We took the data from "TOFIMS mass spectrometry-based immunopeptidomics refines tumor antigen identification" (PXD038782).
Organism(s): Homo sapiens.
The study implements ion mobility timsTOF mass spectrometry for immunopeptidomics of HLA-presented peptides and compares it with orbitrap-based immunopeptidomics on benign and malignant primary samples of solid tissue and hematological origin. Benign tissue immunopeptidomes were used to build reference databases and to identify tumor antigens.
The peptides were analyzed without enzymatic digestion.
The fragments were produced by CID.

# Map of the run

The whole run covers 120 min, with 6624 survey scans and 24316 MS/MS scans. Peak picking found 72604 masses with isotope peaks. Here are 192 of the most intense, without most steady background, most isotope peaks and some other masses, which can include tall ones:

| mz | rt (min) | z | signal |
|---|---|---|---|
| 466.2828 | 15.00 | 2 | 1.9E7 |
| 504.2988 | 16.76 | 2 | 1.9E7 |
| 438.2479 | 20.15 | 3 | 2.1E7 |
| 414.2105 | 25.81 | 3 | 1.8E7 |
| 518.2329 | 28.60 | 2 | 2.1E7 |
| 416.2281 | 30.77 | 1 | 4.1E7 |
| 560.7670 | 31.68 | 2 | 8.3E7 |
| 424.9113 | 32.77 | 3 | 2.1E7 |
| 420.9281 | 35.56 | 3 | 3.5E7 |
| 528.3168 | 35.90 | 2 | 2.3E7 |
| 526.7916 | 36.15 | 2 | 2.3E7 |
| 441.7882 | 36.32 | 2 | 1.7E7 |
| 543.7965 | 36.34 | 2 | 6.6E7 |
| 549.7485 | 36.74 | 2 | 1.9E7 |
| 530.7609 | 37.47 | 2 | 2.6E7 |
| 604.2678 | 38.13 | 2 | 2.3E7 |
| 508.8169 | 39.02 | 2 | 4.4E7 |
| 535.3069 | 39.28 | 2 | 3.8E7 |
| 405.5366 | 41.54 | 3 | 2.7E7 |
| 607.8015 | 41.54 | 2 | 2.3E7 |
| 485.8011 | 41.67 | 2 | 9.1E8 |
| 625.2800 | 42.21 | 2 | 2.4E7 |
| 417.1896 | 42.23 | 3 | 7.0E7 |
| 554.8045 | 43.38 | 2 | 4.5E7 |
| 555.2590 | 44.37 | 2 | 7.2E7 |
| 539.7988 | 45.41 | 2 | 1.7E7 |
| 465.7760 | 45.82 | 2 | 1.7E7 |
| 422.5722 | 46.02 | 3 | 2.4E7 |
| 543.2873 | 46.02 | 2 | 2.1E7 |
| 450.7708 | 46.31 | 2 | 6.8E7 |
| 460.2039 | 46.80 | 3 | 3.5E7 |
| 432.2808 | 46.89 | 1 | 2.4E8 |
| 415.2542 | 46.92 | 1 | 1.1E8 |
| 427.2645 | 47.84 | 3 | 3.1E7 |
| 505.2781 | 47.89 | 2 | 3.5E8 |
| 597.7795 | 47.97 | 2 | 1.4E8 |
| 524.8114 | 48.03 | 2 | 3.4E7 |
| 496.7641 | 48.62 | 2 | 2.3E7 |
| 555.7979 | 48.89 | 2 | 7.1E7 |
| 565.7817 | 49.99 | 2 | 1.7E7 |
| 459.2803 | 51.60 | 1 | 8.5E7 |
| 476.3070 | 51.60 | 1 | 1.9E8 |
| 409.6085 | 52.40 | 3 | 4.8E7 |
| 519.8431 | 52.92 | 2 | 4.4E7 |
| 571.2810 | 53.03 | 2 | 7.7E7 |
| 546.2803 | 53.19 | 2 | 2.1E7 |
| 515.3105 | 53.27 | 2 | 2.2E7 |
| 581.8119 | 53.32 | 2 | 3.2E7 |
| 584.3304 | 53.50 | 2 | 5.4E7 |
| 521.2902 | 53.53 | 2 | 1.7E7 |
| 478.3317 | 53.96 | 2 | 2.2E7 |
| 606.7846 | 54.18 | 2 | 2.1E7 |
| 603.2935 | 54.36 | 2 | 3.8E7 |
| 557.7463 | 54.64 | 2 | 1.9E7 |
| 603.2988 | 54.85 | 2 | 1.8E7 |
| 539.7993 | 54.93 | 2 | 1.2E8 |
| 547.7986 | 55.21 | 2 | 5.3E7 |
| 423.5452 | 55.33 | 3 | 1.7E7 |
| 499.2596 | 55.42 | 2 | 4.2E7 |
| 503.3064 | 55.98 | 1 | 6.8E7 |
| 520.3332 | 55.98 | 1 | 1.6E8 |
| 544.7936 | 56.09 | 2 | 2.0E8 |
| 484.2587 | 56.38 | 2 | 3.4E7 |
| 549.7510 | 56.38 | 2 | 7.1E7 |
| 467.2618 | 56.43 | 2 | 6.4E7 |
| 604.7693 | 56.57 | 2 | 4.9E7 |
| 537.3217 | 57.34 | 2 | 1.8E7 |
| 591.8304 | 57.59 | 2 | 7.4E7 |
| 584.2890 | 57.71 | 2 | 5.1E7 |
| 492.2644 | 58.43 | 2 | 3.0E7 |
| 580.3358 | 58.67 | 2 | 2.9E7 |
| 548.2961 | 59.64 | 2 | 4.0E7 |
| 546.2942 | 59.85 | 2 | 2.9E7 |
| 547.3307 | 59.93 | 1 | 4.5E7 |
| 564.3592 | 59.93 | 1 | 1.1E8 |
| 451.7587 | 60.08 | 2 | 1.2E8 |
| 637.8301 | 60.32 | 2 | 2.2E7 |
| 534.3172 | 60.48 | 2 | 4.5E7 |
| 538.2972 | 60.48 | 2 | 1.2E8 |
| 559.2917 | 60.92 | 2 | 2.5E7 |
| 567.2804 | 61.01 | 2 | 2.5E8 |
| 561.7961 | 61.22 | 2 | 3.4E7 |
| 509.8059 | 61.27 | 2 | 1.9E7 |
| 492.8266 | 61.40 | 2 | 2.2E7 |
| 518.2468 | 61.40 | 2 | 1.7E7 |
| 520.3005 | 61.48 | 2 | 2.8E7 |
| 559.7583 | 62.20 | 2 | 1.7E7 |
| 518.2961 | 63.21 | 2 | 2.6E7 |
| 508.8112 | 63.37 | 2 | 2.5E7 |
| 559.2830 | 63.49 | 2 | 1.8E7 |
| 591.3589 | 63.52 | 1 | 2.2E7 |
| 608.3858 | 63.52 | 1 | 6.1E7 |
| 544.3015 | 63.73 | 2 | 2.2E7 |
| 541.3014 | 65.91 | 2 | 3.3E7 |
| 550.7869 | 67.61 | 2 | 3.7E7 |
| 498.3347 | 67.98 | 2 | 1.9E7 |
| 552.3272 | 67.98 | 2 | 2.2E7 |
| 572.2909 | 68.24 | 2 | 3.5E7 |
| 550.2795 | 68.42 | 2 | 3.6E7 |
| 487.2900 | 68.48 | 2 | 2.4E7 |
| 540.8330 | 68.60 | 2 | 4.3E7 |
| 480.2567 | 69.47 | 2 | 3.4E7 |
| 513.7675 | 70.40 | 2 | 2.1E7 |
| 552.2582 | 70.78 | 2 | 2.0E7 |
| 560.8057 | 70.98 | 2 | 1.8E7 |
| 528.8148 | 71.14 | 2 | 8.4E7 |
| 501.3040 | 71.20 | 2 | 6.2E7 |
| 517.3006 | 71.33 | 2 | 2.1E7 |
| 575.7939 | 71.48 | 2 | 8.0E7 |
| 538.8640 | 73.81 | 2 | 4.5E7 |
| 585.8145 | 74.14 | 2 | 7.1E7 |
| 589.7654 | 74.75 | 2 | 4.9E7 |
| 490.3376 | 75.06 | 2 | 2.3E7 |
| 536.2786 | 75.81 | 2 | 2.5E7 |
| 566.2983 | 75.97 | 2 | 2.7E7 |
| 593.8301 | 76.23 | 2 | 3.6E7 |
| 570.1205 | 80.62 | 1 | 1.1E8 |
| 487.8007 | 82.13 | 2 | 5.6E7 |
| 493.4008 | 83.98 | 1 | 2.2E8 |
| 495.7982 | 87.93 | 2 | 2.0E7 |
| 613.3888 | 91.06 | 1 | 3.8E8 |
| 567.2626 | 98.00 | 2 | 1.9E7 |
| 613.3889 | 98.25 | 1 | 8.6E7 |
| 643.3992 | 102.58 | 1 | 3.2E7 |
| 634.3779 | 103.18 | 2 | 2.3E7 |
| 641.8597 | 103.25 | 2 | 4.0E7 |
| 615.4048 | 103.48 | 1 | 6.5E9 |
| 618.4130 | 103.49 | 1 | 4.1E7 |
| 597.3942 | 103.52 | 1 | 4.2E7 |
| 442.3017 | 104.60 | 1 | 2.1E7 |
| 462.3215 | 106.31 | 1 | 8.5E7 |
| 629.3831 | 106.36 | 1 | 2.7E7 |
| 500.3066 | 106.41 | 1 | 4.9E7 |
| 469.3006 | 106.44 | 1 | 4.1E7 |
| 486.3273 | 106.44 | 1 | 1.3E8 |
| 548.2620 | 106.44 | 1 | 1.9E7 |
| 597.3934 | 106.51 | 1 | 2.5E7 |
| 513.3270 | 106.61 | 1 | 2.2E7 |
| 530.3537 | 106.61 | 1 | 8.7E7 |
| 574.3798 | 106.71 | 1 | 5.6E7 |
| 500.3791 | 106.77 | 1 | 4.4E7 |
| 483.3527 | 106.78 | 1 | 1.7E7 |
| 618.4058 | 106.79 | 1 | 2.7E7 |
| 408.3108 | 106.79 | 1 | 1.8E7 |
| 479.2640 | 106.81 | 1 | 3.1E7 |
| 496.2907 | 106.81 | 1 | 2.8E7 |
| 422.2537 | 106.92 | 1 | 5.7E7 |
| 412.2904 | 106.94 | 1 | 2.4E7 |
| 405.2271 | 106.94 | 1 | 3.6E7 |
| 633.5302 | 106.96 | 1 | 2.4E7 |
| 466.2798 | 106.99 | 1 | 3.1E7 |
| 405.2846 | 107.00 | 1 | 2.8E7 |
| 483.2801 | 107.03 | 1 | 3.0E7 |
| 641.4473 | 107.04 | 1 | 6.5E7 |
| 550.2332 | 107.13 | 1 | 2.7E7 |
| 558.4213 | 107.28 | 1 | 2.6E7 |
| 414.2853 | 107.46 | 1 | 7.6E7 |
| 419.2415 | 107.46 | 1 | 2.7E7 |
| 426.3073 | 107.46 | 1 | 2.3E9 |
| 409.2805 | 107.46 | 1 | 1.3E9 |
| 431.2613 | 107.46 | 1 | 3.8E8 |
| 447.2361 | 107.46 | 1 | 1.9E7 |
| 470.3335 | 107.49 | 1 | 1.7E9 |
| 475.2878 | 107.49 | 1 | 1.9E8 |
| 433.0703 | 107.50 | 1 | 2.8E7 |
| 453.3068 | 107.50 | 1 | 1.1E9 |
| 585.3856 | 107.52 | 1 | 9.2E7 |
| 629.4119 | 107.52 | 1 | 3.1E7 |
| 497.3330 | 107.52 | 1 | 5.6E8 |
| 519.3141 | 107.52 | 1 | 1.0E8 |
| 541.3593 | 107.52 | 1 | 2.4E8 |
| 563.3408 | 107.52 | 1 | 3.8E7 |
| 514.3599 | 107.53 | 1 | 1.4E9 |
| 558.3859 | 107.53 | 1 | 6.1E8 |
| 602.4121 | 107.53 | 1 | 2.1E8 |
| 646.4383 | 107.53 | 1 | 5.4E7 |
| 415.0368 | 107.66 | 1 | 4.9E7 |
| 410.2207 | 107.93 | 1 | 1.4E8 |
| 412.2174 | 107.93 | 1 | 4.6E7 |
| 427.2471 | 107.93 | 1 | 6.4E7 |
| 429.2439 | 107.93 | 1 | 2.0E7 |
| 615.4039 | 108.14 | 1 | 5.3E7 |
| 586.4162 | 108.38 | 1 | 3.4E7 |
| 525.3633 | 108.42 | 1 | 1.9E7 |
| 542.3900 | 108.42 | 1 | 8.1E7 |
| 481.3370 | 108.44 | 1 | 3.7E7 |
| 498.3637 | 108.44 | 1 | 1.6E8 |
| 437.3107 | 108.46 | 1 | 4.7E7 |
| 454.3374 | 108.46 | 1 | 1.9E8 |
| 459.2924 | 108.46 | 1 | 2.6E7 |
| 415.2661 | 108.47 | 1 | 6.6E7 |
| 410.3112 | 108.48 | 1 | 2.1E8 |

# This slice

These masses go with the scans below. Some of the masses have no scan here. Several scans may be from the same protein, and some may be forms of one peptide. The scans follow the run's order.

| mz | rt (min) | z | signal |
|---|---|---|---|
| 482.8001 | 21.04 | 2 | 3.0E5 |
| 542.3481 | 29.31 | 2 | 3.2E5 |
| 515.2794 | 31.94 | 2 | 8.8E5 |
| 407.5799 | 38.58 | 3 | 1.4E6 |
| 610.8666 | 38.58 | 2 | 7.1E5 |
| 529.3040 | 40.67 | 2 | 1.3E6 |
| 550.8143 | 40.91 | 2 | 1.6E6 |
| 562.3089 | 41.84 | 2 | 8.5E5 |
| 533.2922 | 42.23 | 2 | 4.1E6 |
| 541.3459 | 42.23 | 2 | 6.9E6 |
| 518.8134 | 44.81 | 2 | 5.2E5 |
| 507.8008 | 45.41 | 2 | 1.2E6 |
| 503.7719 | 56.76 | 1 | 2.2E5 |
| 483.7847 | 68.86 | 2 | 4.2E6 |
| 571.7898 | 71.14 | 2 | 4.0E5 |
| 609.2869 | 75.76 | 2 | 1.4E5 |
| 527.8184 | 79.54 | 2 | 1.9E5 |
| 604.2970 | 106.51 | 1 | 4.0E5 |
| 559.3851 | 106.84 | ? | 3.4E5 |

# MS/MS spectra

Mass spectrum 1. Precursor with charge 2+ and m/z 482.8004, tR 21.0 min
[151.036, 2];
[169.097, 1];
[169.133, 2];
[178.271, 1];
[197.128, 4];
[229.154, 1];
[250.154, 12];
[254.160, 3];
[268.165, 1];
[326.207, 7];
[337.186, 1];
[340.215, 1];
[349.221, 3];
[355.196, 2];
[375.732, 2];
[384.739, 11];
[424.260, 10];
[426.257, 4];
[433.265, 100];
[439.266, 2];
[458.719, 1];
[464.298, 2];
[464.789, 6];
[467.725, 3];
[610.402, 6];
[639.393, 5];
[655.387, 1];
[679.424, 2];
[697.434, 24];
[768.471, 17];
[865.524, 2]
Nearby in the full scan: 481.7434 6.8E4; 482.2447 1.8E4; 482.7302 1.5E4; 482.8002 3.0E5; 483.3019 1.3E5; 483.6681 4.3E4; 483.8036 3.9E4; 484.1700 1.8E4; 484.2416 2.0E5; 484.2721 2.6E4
Identified fragments:
ion	m/z
y2	229.154
y3	326.207
y5	610.402
y6	697.434
y6++	349.221
y7	768.471
y7++	384.739
y8	865.524
y8++	433.265
b2	197.128
b3	268.165
b4	355.196
b6	639.393
y4-H2O	464.298
y6-H2O	679.424
y6-H2O++	340.215
y7-H2O++	375.732
y8-H2O++	424.260
b3-H2O	250.154
b4-H2O	337.186
a2	169.133
int PA	169.097
int RP	254.160
Plausible peptides: {"VPASKRPPL": "99%"}
Source protein: Musculin (MSC, O60682)

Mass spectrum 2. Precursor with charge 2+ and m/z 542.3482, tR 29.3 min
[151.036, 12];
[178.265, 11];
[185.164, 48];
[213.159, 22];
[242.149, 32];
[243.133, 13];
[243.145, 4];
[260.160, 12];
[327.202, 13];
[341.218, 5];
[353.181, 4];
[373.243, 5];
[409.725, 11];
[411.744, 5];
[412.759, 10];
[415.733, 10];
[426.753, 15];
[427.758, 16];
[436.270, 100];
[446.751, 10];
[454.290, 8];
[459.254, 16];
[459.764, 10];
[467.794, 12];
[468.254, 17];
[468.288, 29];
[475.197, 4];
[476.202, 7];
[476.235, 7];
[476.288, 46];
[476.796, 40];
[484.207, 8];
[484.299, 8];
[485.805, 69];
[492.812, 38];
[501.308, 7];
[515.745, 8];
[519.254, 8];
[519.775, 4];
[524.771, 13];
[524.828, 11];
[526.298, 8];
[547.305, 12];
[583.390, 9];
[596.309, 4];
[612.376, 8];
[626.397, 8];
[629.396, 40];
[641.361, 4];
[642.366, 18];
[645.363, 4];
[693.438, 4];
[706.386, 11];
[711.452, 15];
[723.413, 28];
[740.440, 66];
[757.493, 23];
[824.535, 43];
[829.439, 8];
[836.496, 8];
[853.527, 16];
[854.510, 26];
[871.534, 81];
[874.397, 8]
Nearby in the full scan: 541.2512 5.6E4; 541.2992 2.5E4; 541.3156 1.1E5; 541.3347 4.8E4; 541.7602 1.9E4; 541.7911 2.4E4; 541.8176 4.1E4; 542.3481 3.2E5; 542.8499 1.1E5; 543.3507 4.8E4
Identified fragments:
ion	m/z
y2	260.160
y3	373.243
y5	629.396
y6	757.493
y7	871.534
y7++	436.270
y8++	492.812
b2	213.159
b3	327.202
b5	583.390
b6	711.452
b7	824.535
b8++	476.796
y2-H2O	242.149
y2-NH3	243.133
y5-NH3	612.376
y7-NH3	854.510
y7-NH3++	427.758
y8-NH3++	484.299
b6-H2O	693.438
b8-H2O++	467.794
b8-NH3++	468.288
a2	185.164
int NK	243.145
Plausible peptides: {"VINKKQLQL": "99%"}
Source protein: NEDD8 ultimate buster 1 (NUB1, Q9Y5A7)

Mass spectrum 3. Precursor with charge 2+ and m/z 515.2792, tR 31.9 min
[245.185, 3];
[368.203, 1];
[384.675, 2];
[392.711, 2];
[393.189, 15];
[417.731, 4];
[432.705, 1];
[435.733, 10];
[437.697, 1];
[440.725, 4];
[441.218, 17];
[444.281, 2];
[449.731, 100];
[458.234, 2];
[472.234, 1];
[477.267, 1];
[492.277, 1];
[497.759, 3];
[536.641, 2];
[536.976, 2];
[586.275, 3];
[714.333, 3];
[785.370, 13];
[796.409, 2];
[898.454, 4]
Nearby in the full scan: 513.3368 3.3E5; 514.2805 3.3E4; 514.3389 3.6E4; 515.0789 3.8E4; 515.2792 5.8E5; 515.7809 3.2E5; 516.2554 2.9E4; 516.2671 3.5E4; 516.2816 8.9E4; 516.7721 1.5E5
Identified fragments:
ion	m/z
y2	245.185
y4	444.281
b3	368.203
b5	586.275
b6	714.333
b7	785.370
b7++	393.189
b8	898.454
b8++	449.731
b7-NH3++	384.675
b8-H2O++	440.725
b8-NH3++	441.218
int PRAM[Oxidation]	472.234
Plausible peptides: {"NPRAM[Oxidation]QALL": "90%", "PMRNSQALI": "10%"}
Source protein: Ubiquilin-4 (UBQLN4, Q9NRR5) (or a close relative)

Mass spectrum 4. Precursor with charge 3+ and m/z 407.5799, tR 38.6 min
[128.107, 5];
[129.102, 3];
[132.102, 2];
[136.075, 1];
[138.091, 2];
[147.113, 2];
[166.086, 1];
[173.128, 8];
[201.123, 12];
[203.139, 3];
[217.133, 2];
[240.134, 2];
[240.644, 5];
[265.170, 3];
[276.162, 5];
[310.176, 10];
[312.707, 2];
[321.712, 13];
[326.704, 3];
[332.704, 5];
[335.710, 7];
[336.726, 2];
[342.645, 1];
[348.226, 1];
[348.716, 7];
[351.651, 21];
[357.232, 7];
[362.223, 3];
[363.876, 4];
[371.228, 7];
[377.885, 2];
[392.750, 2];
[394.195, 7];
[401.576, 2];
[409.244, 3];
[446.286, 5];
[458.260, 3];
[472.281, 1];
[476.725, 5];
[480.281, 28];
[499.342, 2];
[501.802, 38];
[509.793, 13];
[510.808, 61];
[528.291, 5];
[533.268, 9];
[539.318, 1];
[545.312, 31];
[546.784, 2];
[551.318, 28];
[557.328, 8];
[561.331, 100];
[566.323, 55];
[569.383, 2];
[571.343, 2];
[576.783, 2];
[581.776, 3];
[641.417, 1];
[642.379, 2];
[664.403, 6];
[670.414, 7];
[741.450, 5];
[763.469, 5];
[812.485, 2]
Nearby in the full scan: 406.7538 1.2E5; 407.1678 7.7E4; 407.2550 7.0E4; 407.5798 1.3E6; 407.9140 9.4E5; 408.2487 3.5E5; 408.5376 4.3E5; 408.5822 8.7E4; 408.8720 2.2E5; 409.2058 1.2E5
Identified fragments:
ion	m/z
y1	147.113
y2	310.176
y3	409.244
y4	480.281
y4++	240.644
y5	551.318
y5++	276.162
y6	664.403
y6++	332.704
y7	763.469
y8++	446.286
y9++	510.808
y10++	561.331
b2	201.123
b4	458.260
b5	557.328
b6	670.414
b6++	335.710
b7	741.450
b7++	371.228
b8	812.485
y1-H2O	129.102
y9-H2O++	501.802
b5-H2O	539.318
b6-H2O++	326.704
b7-H2O++	362.223
a2	173.128
prec-H2O+++	401.576
Imm-Y	136.075
Plausible peptides: {"VTEKVLAAVYK": "99%"}
Source protein: Fructose-bisphosphate aldolase A (ALDOA, P04075) (or a close relative)

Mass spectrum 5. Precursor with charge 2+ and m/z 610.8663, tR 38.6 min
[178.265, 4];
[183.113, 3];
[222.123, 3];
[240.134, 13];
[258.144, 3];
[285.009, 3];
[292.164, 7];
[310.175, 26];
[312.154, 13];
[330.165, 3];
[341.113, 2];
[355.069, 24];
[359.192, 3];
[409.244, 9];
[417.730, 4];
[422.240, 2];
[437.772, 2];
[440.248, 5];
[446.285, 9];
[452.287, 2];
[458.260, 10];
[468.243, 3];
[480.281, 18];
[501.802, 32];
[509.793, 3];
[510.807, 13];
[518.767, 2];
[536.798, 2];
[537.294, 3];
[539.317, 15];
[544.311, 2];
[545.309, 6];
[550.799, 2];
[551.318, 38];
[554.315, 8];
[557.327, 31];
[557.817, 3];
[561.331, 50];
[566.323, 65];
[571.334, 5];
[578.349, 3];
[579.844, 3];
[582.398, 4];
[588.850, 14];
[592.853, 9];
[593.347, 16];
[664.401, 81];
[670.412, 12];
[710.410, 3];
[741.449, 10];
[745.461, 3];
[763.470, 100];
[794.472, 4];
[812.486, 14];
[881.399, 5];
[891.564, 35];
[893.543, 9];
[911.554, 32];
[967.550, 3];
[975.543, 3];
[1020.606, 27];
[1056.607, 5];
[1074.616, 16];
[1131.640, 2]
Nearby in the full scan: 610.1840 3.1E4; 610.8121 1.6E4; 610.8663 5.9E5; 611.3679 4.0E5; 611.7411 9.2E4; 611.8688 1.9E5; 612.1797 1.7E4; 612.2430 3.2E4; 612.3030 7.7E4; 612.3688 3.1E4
The same neutral mass as scan 4, in a different charge state and at about the same time. Shared peaks include scan 4's y3, y4, y5, y6, y7, y8++, y9++ and y10++.
Identified fragments:
ion	m/z
y2	310.175
y3	409.244
y4	480.281
y5	551.318
y6	664.401
y7	763.470
y8	891.564
y8++	446.285
y9	1020.606
y9++	510.807
y10++	561.331
b3	330.165
b4	458.260
b5	557.327
b6	670.412
b7	741.449
b8	812.486
b9	911.554
b10	1074.616
y2-H2O	292.164
y8-NH3++	437.772
y9-H2O++	501.802
b2-H2O	183.113
b3-H2O	312.154
b4-H2O	440.248
b5-H2O	539.317
b8-H2O	794.472
b9-H2O	893.543
b10-H2O	1056.607
int EK-H2O	240.134
int EK	258.144
int TEK	359.192
Plausible peptides: {"VTEKVLAAVYK": "99%"}
Source protein: Fructose-bisphosphate aldolase A (ALDOA, P04075) (or a close relative)

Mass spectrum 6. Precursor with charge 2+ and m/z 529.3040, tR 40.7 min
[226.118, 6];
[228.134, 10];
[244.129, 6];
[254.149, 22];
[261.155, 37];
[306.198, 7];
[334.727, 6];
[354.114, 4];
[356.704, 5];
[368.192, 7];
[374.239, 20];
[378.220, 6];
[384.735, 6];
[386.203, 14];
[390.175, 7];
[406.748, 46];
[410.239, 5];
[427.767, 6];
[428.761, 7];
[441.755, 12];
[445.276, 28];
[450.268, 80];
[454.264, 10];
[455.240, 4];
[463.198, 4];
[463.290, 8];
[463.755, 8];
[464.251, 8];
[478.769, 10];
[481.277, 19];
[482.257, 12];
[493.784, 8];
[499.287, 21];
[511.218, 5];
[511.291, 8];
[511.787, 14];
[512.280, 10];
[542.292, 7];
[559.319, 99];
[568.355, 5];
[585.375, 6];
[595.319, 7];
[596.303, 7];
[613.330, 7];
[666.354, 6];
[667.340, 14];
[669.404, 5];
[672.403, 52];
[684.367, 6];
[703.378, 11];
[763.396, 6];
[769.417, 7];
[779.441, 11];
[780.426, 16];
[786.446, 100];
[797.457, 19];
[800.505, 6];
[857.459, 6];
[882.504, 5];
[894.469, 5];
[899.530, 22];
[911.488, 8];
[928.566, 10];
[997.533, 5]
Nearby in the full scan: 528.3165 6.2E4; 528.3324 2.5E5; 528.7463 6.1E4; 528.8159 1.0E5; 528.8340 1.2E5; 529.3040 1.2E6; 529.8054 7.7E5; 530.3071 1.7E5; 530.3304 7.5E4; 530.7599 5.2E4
Identified fragments:
ion	m/z
y2	261.155
y3	374.239
y4	445.276
y5	559.319
y6	672.403
y7	786.446
y8	899.530
y8++	450.268
y9++	493.784
b4	386.203
b5	499.287
b6	613.330
b7	684.367
b8	797.457
b9	911.488
y2-NH3	244.129
y5-NH3	542.292
y7-NH3	769.417
y8-NH3	882.504
y8-NH3++	441.755
b3-H2O	254.149
b4-H2O	368.192
b5-H2O	481.277
b5-NH3	482.257
b6-H2O	595.319
b6-NH3	596.303
b7-H2O	666.354
b7-NH3	667.340
b8-H2O	779.441
b8-NH3	780.426
b9-NH3	894.469
int IN	228.134
Plausible peptides: {"ASINLNAINK": "99%"}
Source protein: Fructose-bisphosphate aldolase A (ALDOA, P04075)

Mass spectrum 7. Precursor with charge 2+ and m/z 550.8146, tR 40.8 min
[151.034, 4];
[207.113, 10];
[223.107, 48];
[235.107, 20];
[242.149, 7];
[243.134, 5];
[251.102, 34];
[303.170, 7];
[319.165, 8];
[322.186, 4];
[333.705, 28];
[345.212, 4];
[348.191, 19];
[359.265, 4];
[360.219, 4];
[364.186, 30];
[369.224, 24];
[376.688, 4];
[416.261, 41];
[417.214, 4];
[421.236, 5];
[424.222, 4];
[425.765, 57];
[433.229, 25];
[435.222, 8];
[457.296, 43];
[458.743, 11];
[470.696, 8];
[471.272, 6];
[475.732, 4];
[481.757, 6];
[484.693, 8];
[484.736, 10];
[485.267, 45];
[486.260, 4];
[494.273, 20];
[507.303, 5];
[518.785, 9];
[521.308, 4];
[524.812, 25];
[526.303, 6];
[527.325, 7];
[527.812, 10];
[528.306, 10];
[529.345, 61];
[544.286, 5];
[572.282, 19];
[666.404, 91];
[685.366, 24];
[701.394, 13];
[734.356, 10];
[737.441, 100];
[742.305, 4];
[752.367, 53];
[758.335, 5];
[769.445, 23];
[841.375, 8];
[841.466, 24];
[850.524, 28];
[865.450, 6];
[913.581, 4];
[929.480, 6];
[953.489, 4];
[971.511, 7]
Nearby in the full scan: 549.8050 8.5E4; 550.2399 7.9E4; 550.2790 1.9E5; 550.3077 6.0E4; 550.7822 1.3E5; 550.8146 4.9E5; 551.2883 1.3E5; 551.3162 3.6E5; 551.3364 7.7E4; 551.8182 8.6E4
Identified fragments:
ion	m/z
y3	416.261
y4	529.345
y5	666.404
y5++	333.705
y6	737.441
y6++	369.224
y7	850.524
y7++	425.765
b2	251.102
b3	364.186
b4	435.222
b5	572.282
b6	685.366
b7	841.466
b7++	421.236
b8++	485.267
y2-H2O	242.149
y2-NH3	243.134
b4-H2O	417.214
a2	223.107
a5	544.286
int IAH	322.186
int YIA	348.191
Plausible peptides: {"SYIAHLRQL": "75%", "SYIAHLRQI": "25%"}
Source protein: Musculin (MSC, O60682) (or a close relative)

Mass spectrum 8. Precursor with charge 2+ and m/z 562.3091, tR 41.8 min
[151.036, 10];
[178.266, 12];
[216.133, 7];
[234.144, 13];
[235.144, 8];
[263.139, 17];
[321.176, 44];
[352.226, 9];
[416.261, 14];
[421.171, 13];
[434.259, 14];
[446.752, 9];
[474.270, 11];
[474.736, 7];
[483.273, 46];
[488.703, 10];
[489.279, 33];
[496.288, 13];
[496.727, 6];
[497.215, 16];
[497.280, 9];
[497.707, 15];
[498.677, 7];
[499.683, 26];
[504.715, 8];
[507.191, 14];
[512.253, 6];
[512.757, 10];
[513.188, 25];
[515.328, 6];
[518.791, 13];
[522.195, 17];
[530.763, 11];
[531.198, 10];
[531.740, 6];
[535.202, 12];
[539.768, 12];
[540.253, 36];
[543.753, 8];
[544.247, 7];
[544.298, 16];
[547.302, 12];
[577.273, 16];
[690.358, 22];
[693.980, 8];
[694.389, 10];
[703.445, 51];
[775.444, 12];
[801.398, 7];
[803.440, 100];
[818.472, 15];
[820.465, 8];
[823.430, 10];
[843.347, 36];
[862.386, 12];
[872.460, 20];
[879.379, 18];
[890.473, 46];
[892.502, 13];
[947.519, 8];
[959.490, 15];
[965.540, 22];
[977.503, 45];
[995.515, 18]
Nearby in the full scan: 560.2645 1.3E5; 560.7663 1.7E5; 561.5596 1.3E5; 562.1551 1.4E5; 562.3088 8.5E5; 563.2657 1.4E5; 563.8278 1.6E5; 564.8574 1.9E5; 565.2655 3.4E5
Identified fragments:
ion	m/z
y2	234.144
y3	321.176
y4	434.259
y6	703.445
y6++	352.226
y7	818.472
y8	965.540
y8++	483.273
y9++	518.791
b4	421.171
b5	577.273
b6	690.358
b7	803.440
b8	890.473
b9	977.503
y2-H2O	216.133
y8-H2O++	474.270
b8-H2O	872.460
b9-H2O	959.490
a7	775.444
Plausible peptides: {"SAFDRILSSK": "99%"}
Source protein: ATP-dependent 6-phosphofructokinase, liver type (PFKL, P17858)

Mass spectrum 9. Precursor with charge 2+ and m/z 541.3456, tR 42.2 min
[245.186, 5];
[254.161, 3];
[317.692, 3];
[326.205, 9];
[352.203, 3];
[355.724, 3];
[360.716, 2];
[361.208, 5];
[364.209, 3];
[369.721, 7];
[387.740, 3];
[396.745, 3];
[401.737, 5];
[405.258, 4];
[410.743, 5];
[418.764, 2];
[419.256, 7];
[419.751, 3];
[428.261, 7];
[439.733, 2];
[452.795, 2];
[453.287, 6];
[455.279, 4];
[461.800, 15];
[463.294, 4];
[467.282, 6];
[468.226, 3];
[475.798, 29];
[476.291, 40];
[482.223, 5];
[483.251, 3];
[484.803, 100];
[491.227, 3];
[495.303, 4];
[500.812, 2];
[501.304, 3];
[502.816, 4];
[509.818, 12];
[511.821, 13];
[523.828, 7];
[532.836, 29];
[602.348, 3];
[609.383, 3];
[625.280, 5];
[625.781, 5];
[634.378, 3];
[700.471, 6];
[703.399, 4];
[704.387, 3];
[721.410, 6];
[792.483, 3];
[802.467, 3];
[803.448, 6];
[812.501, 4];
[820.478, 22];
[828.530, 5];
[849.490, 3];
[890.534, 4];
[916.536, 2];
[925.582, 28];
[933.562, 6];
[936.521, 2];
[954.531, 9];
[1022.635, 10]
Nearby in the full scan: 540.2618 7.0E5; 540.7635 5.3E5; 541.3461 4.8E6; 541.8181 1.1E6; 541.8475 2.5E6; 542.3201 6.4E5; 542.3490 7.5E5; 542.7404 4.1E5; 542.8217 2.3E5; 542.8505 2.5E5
Identified fragments:
ion	m/z
y2	245.186
y6	700.471
y7	828.530
y8	925.582
y8++	463.294
b2	254.161
b4	495.303
b5++	326.205
b6++	369.721
b7++	419.256
b8++	475.798
b3-H2O	364.209
b5-NH3	634.378
b5-NH3++	317.692
b6-NH3	721.410
b6-H2O++	360.716
b6-NH3++	361.208
b7-NH3	820.478
b7-NH3++	410.743
b8-NH3	933.562
b8-NH3++	467.282
prec-NH3++	532.836
Plausible peptides: {"RPQLRSVLL": "99%"}
Source protein: Isochorismatase domain-containing protein 2 (ISOC2, Q96AB3)

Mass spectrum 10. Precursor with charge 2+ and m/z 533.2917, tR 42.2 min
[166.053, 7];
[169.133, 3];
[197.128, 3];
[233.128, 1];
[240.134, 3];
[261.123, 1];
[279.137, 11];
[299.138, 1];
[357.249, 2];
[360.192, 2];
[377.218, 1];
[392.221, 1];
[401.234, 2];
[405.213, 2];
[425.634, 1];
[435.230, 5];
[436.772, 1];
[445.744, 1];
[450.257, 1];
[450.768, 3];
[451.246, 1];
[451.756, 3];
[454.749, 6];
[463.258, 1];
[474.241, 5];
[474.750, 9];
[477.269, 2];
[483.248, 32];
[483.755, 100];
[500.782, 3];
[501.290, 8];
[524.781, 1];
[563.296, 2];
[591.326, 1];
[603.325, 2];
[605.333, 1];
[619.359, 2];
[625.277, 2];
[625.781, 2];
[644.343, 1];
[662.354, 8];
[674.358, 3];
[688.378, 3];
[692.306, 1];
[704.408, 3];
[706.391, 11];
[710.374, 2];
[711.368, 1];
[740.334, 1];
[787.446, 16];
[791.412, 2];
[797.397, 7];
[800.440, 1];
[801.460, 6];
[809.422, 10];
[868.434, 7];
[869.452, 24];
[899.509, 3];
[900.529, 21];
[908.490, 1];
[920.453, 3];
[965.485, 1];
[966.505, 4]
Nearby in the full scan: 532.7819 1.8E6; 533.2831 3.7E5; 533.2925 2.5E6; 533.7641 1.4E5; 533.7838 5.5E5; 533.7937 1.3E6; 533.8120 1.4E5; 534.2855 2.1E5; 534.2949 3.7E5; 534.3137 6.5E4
Identified fragments:
ion	m/z
y1	166.053
y2	279.137
y3	392.221
y4	463.258
y5	619.359
y6	706.391
y7	869.452
y7++	435.230
y8	966.505
y8++	483.755
b2	197.128
b3	360.192
b5	603.325
b6	674.358
b7	787.446
b8	900.529
b8++	450.768
y6-H2O	688.378
y8-CH4SO++	451.756
y8-H2O++	474.750
a2	169.133
prec-CH4SO++	501.290
prec-NH3++	524.781
int PY-CO	233.128
int PY	261.123
Plausible peptides: {"VPYSRALIM[Oxidation]": "99%"}
Source protein: Lysoplasmalogenase TMEM86A (TMEM86A, Q8N2M4)
Looks chimeric with: VPASFRLQM[Oxidation], 2+, precursor 532.78. Ions: y4 563.296, y6 797.397, y7 868.434, b8 899.509, y8 965.485

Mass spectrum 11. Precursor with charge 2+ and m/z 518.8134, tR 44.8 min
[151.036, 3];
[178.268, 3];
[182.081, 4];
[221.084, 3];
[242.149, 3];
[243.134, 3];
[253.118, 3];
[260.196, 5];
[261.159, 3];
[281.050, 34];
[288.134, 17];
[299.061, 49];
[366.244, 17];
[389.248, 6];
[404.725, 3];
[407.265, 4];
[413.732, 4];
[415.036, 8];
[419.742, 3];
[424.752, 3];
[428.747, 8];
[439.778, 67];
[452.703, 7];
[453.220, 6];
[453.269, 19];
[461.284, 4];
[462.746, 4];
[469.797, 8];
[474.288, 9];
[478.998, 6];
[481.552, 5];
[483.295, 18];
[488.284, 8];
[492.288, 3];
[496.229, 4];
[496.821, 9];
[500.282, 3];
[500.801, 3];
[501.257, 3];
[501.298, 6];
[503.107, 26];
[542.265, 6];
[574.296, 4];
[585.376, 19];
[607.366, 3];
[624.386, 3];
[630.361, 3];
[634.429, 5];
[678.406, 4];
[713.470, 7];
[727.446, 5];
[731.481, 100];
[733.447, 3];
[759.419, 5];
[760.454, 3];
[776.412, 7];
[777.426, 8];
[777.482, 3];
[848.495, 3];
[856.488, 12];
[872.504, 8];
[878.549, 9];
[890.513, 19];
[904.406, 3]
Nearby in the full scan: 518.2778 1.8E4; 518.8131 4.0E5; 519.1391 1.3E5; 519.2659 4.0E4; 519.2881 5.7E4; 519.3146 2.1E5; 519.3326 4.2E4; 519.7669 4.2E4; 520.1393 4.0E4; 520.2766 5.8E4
Identified fragments:
ion	m/z
y2	260.196
y3	407.265
y5	634.429
y6	731.481
y6++	366.244
y7	878.549
y7++	439.778
y8++	483.295
b6	630.361
b7	777.426
b8	890.513
y8-H2O++	474.288
b3-H2O	288.134
b7-H2O	759.419
b8-H2O	872.504
int FI	261.159
int PKVFI	585.376
Plausible peptides: {"ASFPKVFIK": "99%"}
Source protein: F-box/LRR-repeat protein 4 (FBXL4, Q9UKA2)

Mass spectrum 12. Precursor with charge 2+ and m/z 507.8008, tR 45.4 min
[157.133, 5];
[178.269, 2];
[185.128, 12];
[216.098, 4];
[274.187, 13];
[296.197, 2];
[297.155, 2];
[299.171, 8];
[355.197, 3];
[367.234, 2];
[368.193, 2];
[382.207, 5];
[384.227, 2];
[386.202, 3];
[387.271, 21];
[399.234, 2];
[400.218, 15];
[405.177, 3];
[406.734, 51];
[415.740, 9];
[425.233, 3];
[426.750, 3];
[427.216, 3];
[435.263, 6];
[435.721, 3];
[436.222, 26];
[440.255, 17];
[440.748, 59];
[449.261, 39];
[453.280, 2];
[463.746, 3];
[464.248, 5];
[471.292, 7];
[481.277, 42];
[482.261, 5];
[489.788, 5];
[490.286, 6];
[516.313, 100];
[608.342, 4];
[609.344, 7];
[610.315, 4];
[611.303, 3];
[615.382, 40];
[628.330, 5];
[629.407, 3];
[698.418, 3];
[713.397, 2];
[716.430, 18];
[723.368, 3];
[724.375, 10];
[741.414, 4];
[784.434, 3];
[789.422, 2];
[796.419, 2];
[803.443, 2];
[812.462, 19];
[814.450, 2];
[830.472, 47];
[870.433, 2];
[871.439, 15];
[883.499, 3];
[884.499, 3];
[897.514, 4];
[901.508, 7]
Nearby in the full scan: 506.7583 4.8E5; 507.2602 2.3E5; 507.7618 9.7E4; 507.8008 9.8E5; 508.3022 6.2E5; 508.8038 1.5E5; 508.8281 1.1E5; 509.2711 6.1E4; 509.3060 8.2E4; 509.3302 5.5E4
Identified fragments:
ion	m/z
y2	274.187
y3	387.271
y4	516.313
y5	615.382
y6	716.430
y7	830.472
y7++	415.740
y8	901.508
b2	185.128
b3	299.171
b4	400.218
b6	628.330
b7	741.414
b8	897.514
b8++	449.261
y6-H2O	698.418
y7-H2O	812.462
y7-H2O++	406.734
y8-H2O	883.499
b4-H2O	382.207
b5-H2O	481.277
b5-NH3	482.261
b6-H2O	610.315
b6-NH3	611.303
b8-H2O++	440.255
b8-NH3++	440.748
a2	157.133
int NT	216.098
int ANTV	386.202
int ELR	399.234
y8-H2O isotope	884.499
Plausible peptides: {"IANTVELRV": "99%"}
Source protein: Dolichyl-diphosphooligosaccharide--protein glycosyltransferase subunit 2 (RPN2, P04844)
Looks chimeric with: AAFDGGFTVK, 2+, precursor 506.76. Ions: b4 405.177, y6 608.342, y7 723.368, y8 870.433

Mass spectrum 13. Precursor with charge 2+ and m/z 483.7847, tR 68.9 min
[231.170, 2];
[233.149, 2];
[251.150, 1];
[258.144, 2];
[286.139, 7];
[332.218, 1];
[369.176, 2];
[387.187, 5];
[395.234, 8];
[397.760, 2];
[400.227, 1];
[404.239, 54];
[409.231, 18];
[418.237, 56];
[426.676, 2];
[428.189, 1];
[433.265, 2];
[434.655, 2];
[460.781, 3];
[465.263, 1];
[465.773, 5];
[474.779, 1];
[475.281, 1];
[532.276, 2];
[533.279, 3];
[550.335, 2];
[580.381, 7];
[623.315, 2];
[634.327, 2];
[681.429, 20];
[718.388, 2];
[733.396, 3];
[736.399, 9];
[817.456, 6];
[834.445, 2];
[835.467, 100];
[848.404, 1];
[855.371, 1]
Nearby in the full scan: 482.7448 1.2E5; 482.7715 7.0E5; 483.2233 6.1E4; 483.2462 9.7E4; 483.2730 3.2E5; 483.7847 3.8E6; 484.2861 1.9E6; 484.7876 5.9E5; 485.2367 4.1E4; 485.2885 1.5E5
Identified fragments:
ion	m/z
y2	231.170
y5	580.381
y6	681.429
y7++	397.760
b3	286.139
b4	387.187
b6	623.315
b7	736.399
b8	835.467
b8++	418.237
b4-H2O	369.176
b7-H2O	718.388
b8-H2O	817.456
b8-H2O++	409.231
a3	258.144
prec-H2O++	474.779
int HL	251.150
prec-H2O++ isotope	475.281
Plausible peptides: {"DGLTVHLVI": "99%"}
Source protein: Ubiquilin-4 (UBQLN4, Q9NRR5) (or a close relative)

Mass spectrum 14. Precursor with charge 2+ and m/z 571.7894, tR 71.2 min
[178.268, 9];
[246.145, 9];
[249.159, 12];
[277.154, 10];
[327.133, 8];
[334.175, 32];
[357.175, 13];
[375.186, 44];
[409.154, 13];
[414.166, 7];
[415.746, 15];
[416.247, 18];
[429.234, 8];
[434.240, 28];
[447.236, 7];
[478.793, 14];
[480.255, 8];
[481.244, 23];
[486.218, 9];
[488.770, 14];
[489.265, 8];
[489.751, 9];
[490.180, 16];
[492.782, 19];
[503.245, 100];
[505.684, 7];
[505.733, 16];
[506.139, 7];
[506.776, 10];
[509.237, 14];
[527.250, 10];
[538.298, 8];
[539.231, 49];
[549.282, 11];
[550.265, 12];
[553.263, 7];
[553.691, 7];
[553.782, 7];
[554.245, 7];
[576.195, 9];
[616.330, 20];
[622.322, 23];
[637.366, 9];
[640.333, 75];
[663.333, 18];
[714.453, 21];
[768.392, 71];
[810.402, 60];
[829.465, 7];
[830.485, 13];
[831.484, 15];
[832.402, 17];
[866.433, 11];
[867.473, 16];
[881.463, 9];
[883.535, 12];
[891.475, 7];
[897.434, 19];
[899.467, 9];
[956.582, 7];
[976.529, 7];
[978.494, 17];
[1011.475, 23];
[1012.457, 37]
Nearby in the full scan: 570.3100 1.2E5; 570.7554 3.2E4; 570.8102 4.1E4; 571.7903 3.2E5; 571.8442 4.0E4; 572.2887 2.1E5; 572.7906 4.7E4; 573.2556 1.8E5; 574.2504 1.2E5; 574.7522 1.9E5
Identified fragments:
ion	m/z
y2	246.145
y3	375.186
y4	503.245
y5	616.330
b2	327.133
b3	414.166
b4	527.250
b5	640.333
b6	768.392
b7	897.434
b8	1011.475
y3-H2O	357.175
y4-NH3	486.218
b4-H2O	509.237
b5-H2O	622.322
Plausible peptides: {"YYSLLQENL": "99%"}
Source protein: Cyclin-G1 (CCNG1, P51959)

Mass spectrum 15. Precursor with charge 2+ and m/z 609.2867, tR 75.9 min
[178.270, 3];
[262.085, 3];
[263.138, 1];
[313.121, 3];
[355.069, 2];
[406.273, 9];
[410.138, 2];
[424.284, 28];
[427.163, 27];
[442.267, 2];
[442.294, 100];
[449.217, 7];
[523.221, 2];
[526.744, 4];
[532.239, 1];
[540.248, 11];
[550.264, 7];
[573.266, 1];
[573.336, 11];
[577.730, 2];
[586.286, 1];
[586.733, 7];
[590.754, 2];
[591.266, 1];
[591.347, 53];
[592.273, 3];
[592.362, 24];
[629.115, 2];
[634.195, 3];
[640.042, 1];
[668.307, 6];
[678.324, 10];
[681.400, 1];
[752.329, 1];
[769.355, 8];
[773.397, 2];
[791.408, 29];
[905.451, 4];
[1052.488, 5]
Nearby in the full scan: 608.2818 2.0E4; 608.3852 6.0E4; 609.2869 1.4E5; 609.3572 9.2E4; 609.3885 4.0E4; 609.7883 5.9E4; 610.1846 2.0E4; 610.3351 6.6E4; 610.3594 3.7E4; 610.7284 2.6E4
Identified fragments:
ion	m/z
y2	313.121
y3	427.163
y4	540.248
y5	668.307
y6	769.355
b2	263.138
b3	449.217
b4	550.264
b5	678.324
b6	791.408
b7	905.451
b8	1052.488
y3-NH3	410.138
y4-NH3	523.221
y6-NH3	752.329
b6-H2O	773.397
Plausible peptides: {"VYWTQLNM[Oxidation]F": "99%"}
Source protein: Dolichyl-diphosphooligosaccharide--protein glycosyltransferase subunit 2 (RPN2, P04844)

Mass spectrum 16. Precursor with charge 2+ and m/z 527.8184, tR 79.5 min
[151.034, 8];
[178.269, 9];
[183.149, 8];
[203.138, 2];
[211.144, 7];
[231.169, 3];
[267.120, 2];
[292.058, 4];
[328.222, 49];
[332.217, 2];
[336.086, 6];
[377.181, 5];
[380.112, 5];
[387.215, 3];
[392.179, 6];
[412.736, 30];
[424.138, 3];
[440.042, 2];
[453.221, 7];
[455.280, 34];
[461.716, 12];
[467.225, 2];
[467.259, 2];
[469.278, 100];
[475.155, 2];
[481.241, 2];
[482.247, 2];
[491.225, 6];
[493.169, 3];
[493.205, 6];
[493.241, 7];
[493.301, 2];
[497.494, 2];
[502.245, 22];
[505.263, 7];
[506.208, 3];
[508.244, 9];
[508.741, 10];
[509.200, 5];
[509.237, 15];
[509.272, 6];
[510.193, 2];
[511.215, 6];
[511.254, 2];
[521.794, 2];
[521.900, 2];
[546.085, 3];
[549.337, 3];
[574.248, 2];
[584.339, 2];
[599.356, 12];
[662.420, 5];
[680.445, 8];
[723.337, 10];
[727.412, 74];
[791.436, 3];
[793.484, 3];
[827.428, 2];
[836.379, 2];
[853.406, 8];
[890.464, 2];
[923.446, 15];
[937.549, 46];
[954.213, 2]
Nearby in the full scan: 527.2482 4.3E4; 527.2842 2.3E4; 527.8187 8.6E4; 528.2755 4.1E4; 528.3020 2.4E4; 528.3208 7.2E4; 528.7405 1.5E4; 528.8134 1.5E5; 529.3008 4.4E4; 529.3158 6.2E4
Identified fragments:
ion	m/z
y2	231.169
y3	328.222
y5	584.339
b2	211.144
b5	599.356
b6	727.412
b8	937.549
a2	183.149
int QQPL	467.259
Plausible peptides: {"IPLFQQPLV": "99%"}
Source protein: TBC1 domain family member 22B (TBC1D22B, Q9NU19)

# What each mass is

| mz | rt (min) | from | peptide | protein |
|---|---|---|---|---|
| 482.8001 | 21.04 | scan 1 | VPASKRPPL | MSC |
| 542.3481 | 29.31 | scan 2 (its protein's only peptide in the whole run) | VINKKQLQL | NUB1 (rests on one peptide) |
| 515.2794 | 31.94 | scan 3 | NPRAM[Oxidation]QALL | UBQLN4 (or a close relative) |
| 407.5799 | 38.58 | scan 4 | VTEKVLAAVYK | ALDOA (or a close relative) |
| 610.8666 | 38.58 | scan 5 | VTEKVLAAVYK | ALDOA (or a close relative) |
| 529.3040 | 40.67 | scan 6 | ASINLNAINK | ALDOA |
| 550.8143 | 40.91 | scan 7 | SYIAHLRQL (I or L uncertain) | MSC (or a close relative) |
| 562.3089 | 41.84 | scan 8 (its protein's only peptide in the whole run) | SAFDRILSSK | PFKL (rests on one peptide) |
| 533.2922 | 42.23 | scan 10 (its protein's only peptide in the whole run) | VPYSRALIM[Oxidation] | TMEM86A (rests on one peptide) |
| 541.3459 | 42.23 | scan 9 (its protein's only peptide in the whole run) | RPQLRSVLL | ISOC2 (rests on one peptide) |
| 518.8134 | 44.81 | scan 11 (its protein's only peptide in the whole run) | ASFPKVFIK | FBXL4 (rests on one peptide) |
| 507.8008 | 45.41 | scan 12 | IANTVELRV | RPN2 |
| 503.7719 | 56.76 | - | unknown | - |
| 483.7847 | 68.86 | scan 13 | DGLTVHLVI | UBQLN4 (or a close relative) |
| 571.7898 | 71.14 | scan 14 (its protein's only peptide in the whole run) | YYSLLQENL | CCNG1 (rests on one peptide) |
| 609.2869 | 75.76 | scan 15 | VYWTQLNM[Oxidation]F | RPN2 |
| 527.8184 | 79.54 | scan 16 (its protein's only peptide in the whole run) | IPLFQQPLV | TBC1D22B (rests on one peptide) |
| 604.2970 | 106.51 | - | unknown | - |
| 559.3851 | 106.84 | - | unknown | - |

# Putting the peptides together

- Scans 1 and 7: 2 peptides of Musculin (MSC, O60682). These scans cover residues 23-31 and 154-162 of its 206 residues. 1 of the peptides could also come from a close relative.
- Scans 3 and 13: 2 peptides of Ubiquilin-4 (UBQLN4, Q9NRR5). These scans cover residues 74-82 and 462-470 of its 601 residues. Each could also come from a close relative.
- Scans 4, 5 and 6: 2 peptides of Fructose-bisphosphate aldolase A (ALDOA, P04075). These scans cover residues 205-215 and 280-289 of its 364 residues. 1 of the peptides could also come from a close relative.
- Scans 12 and 15: 2 peptides of Dolichyl-diphosphooligosaccharide--protein glycosyltransferase subunit 2 (RPN2, P04844). These scans cover residues 359-367 and 592-600 of its 631 residues.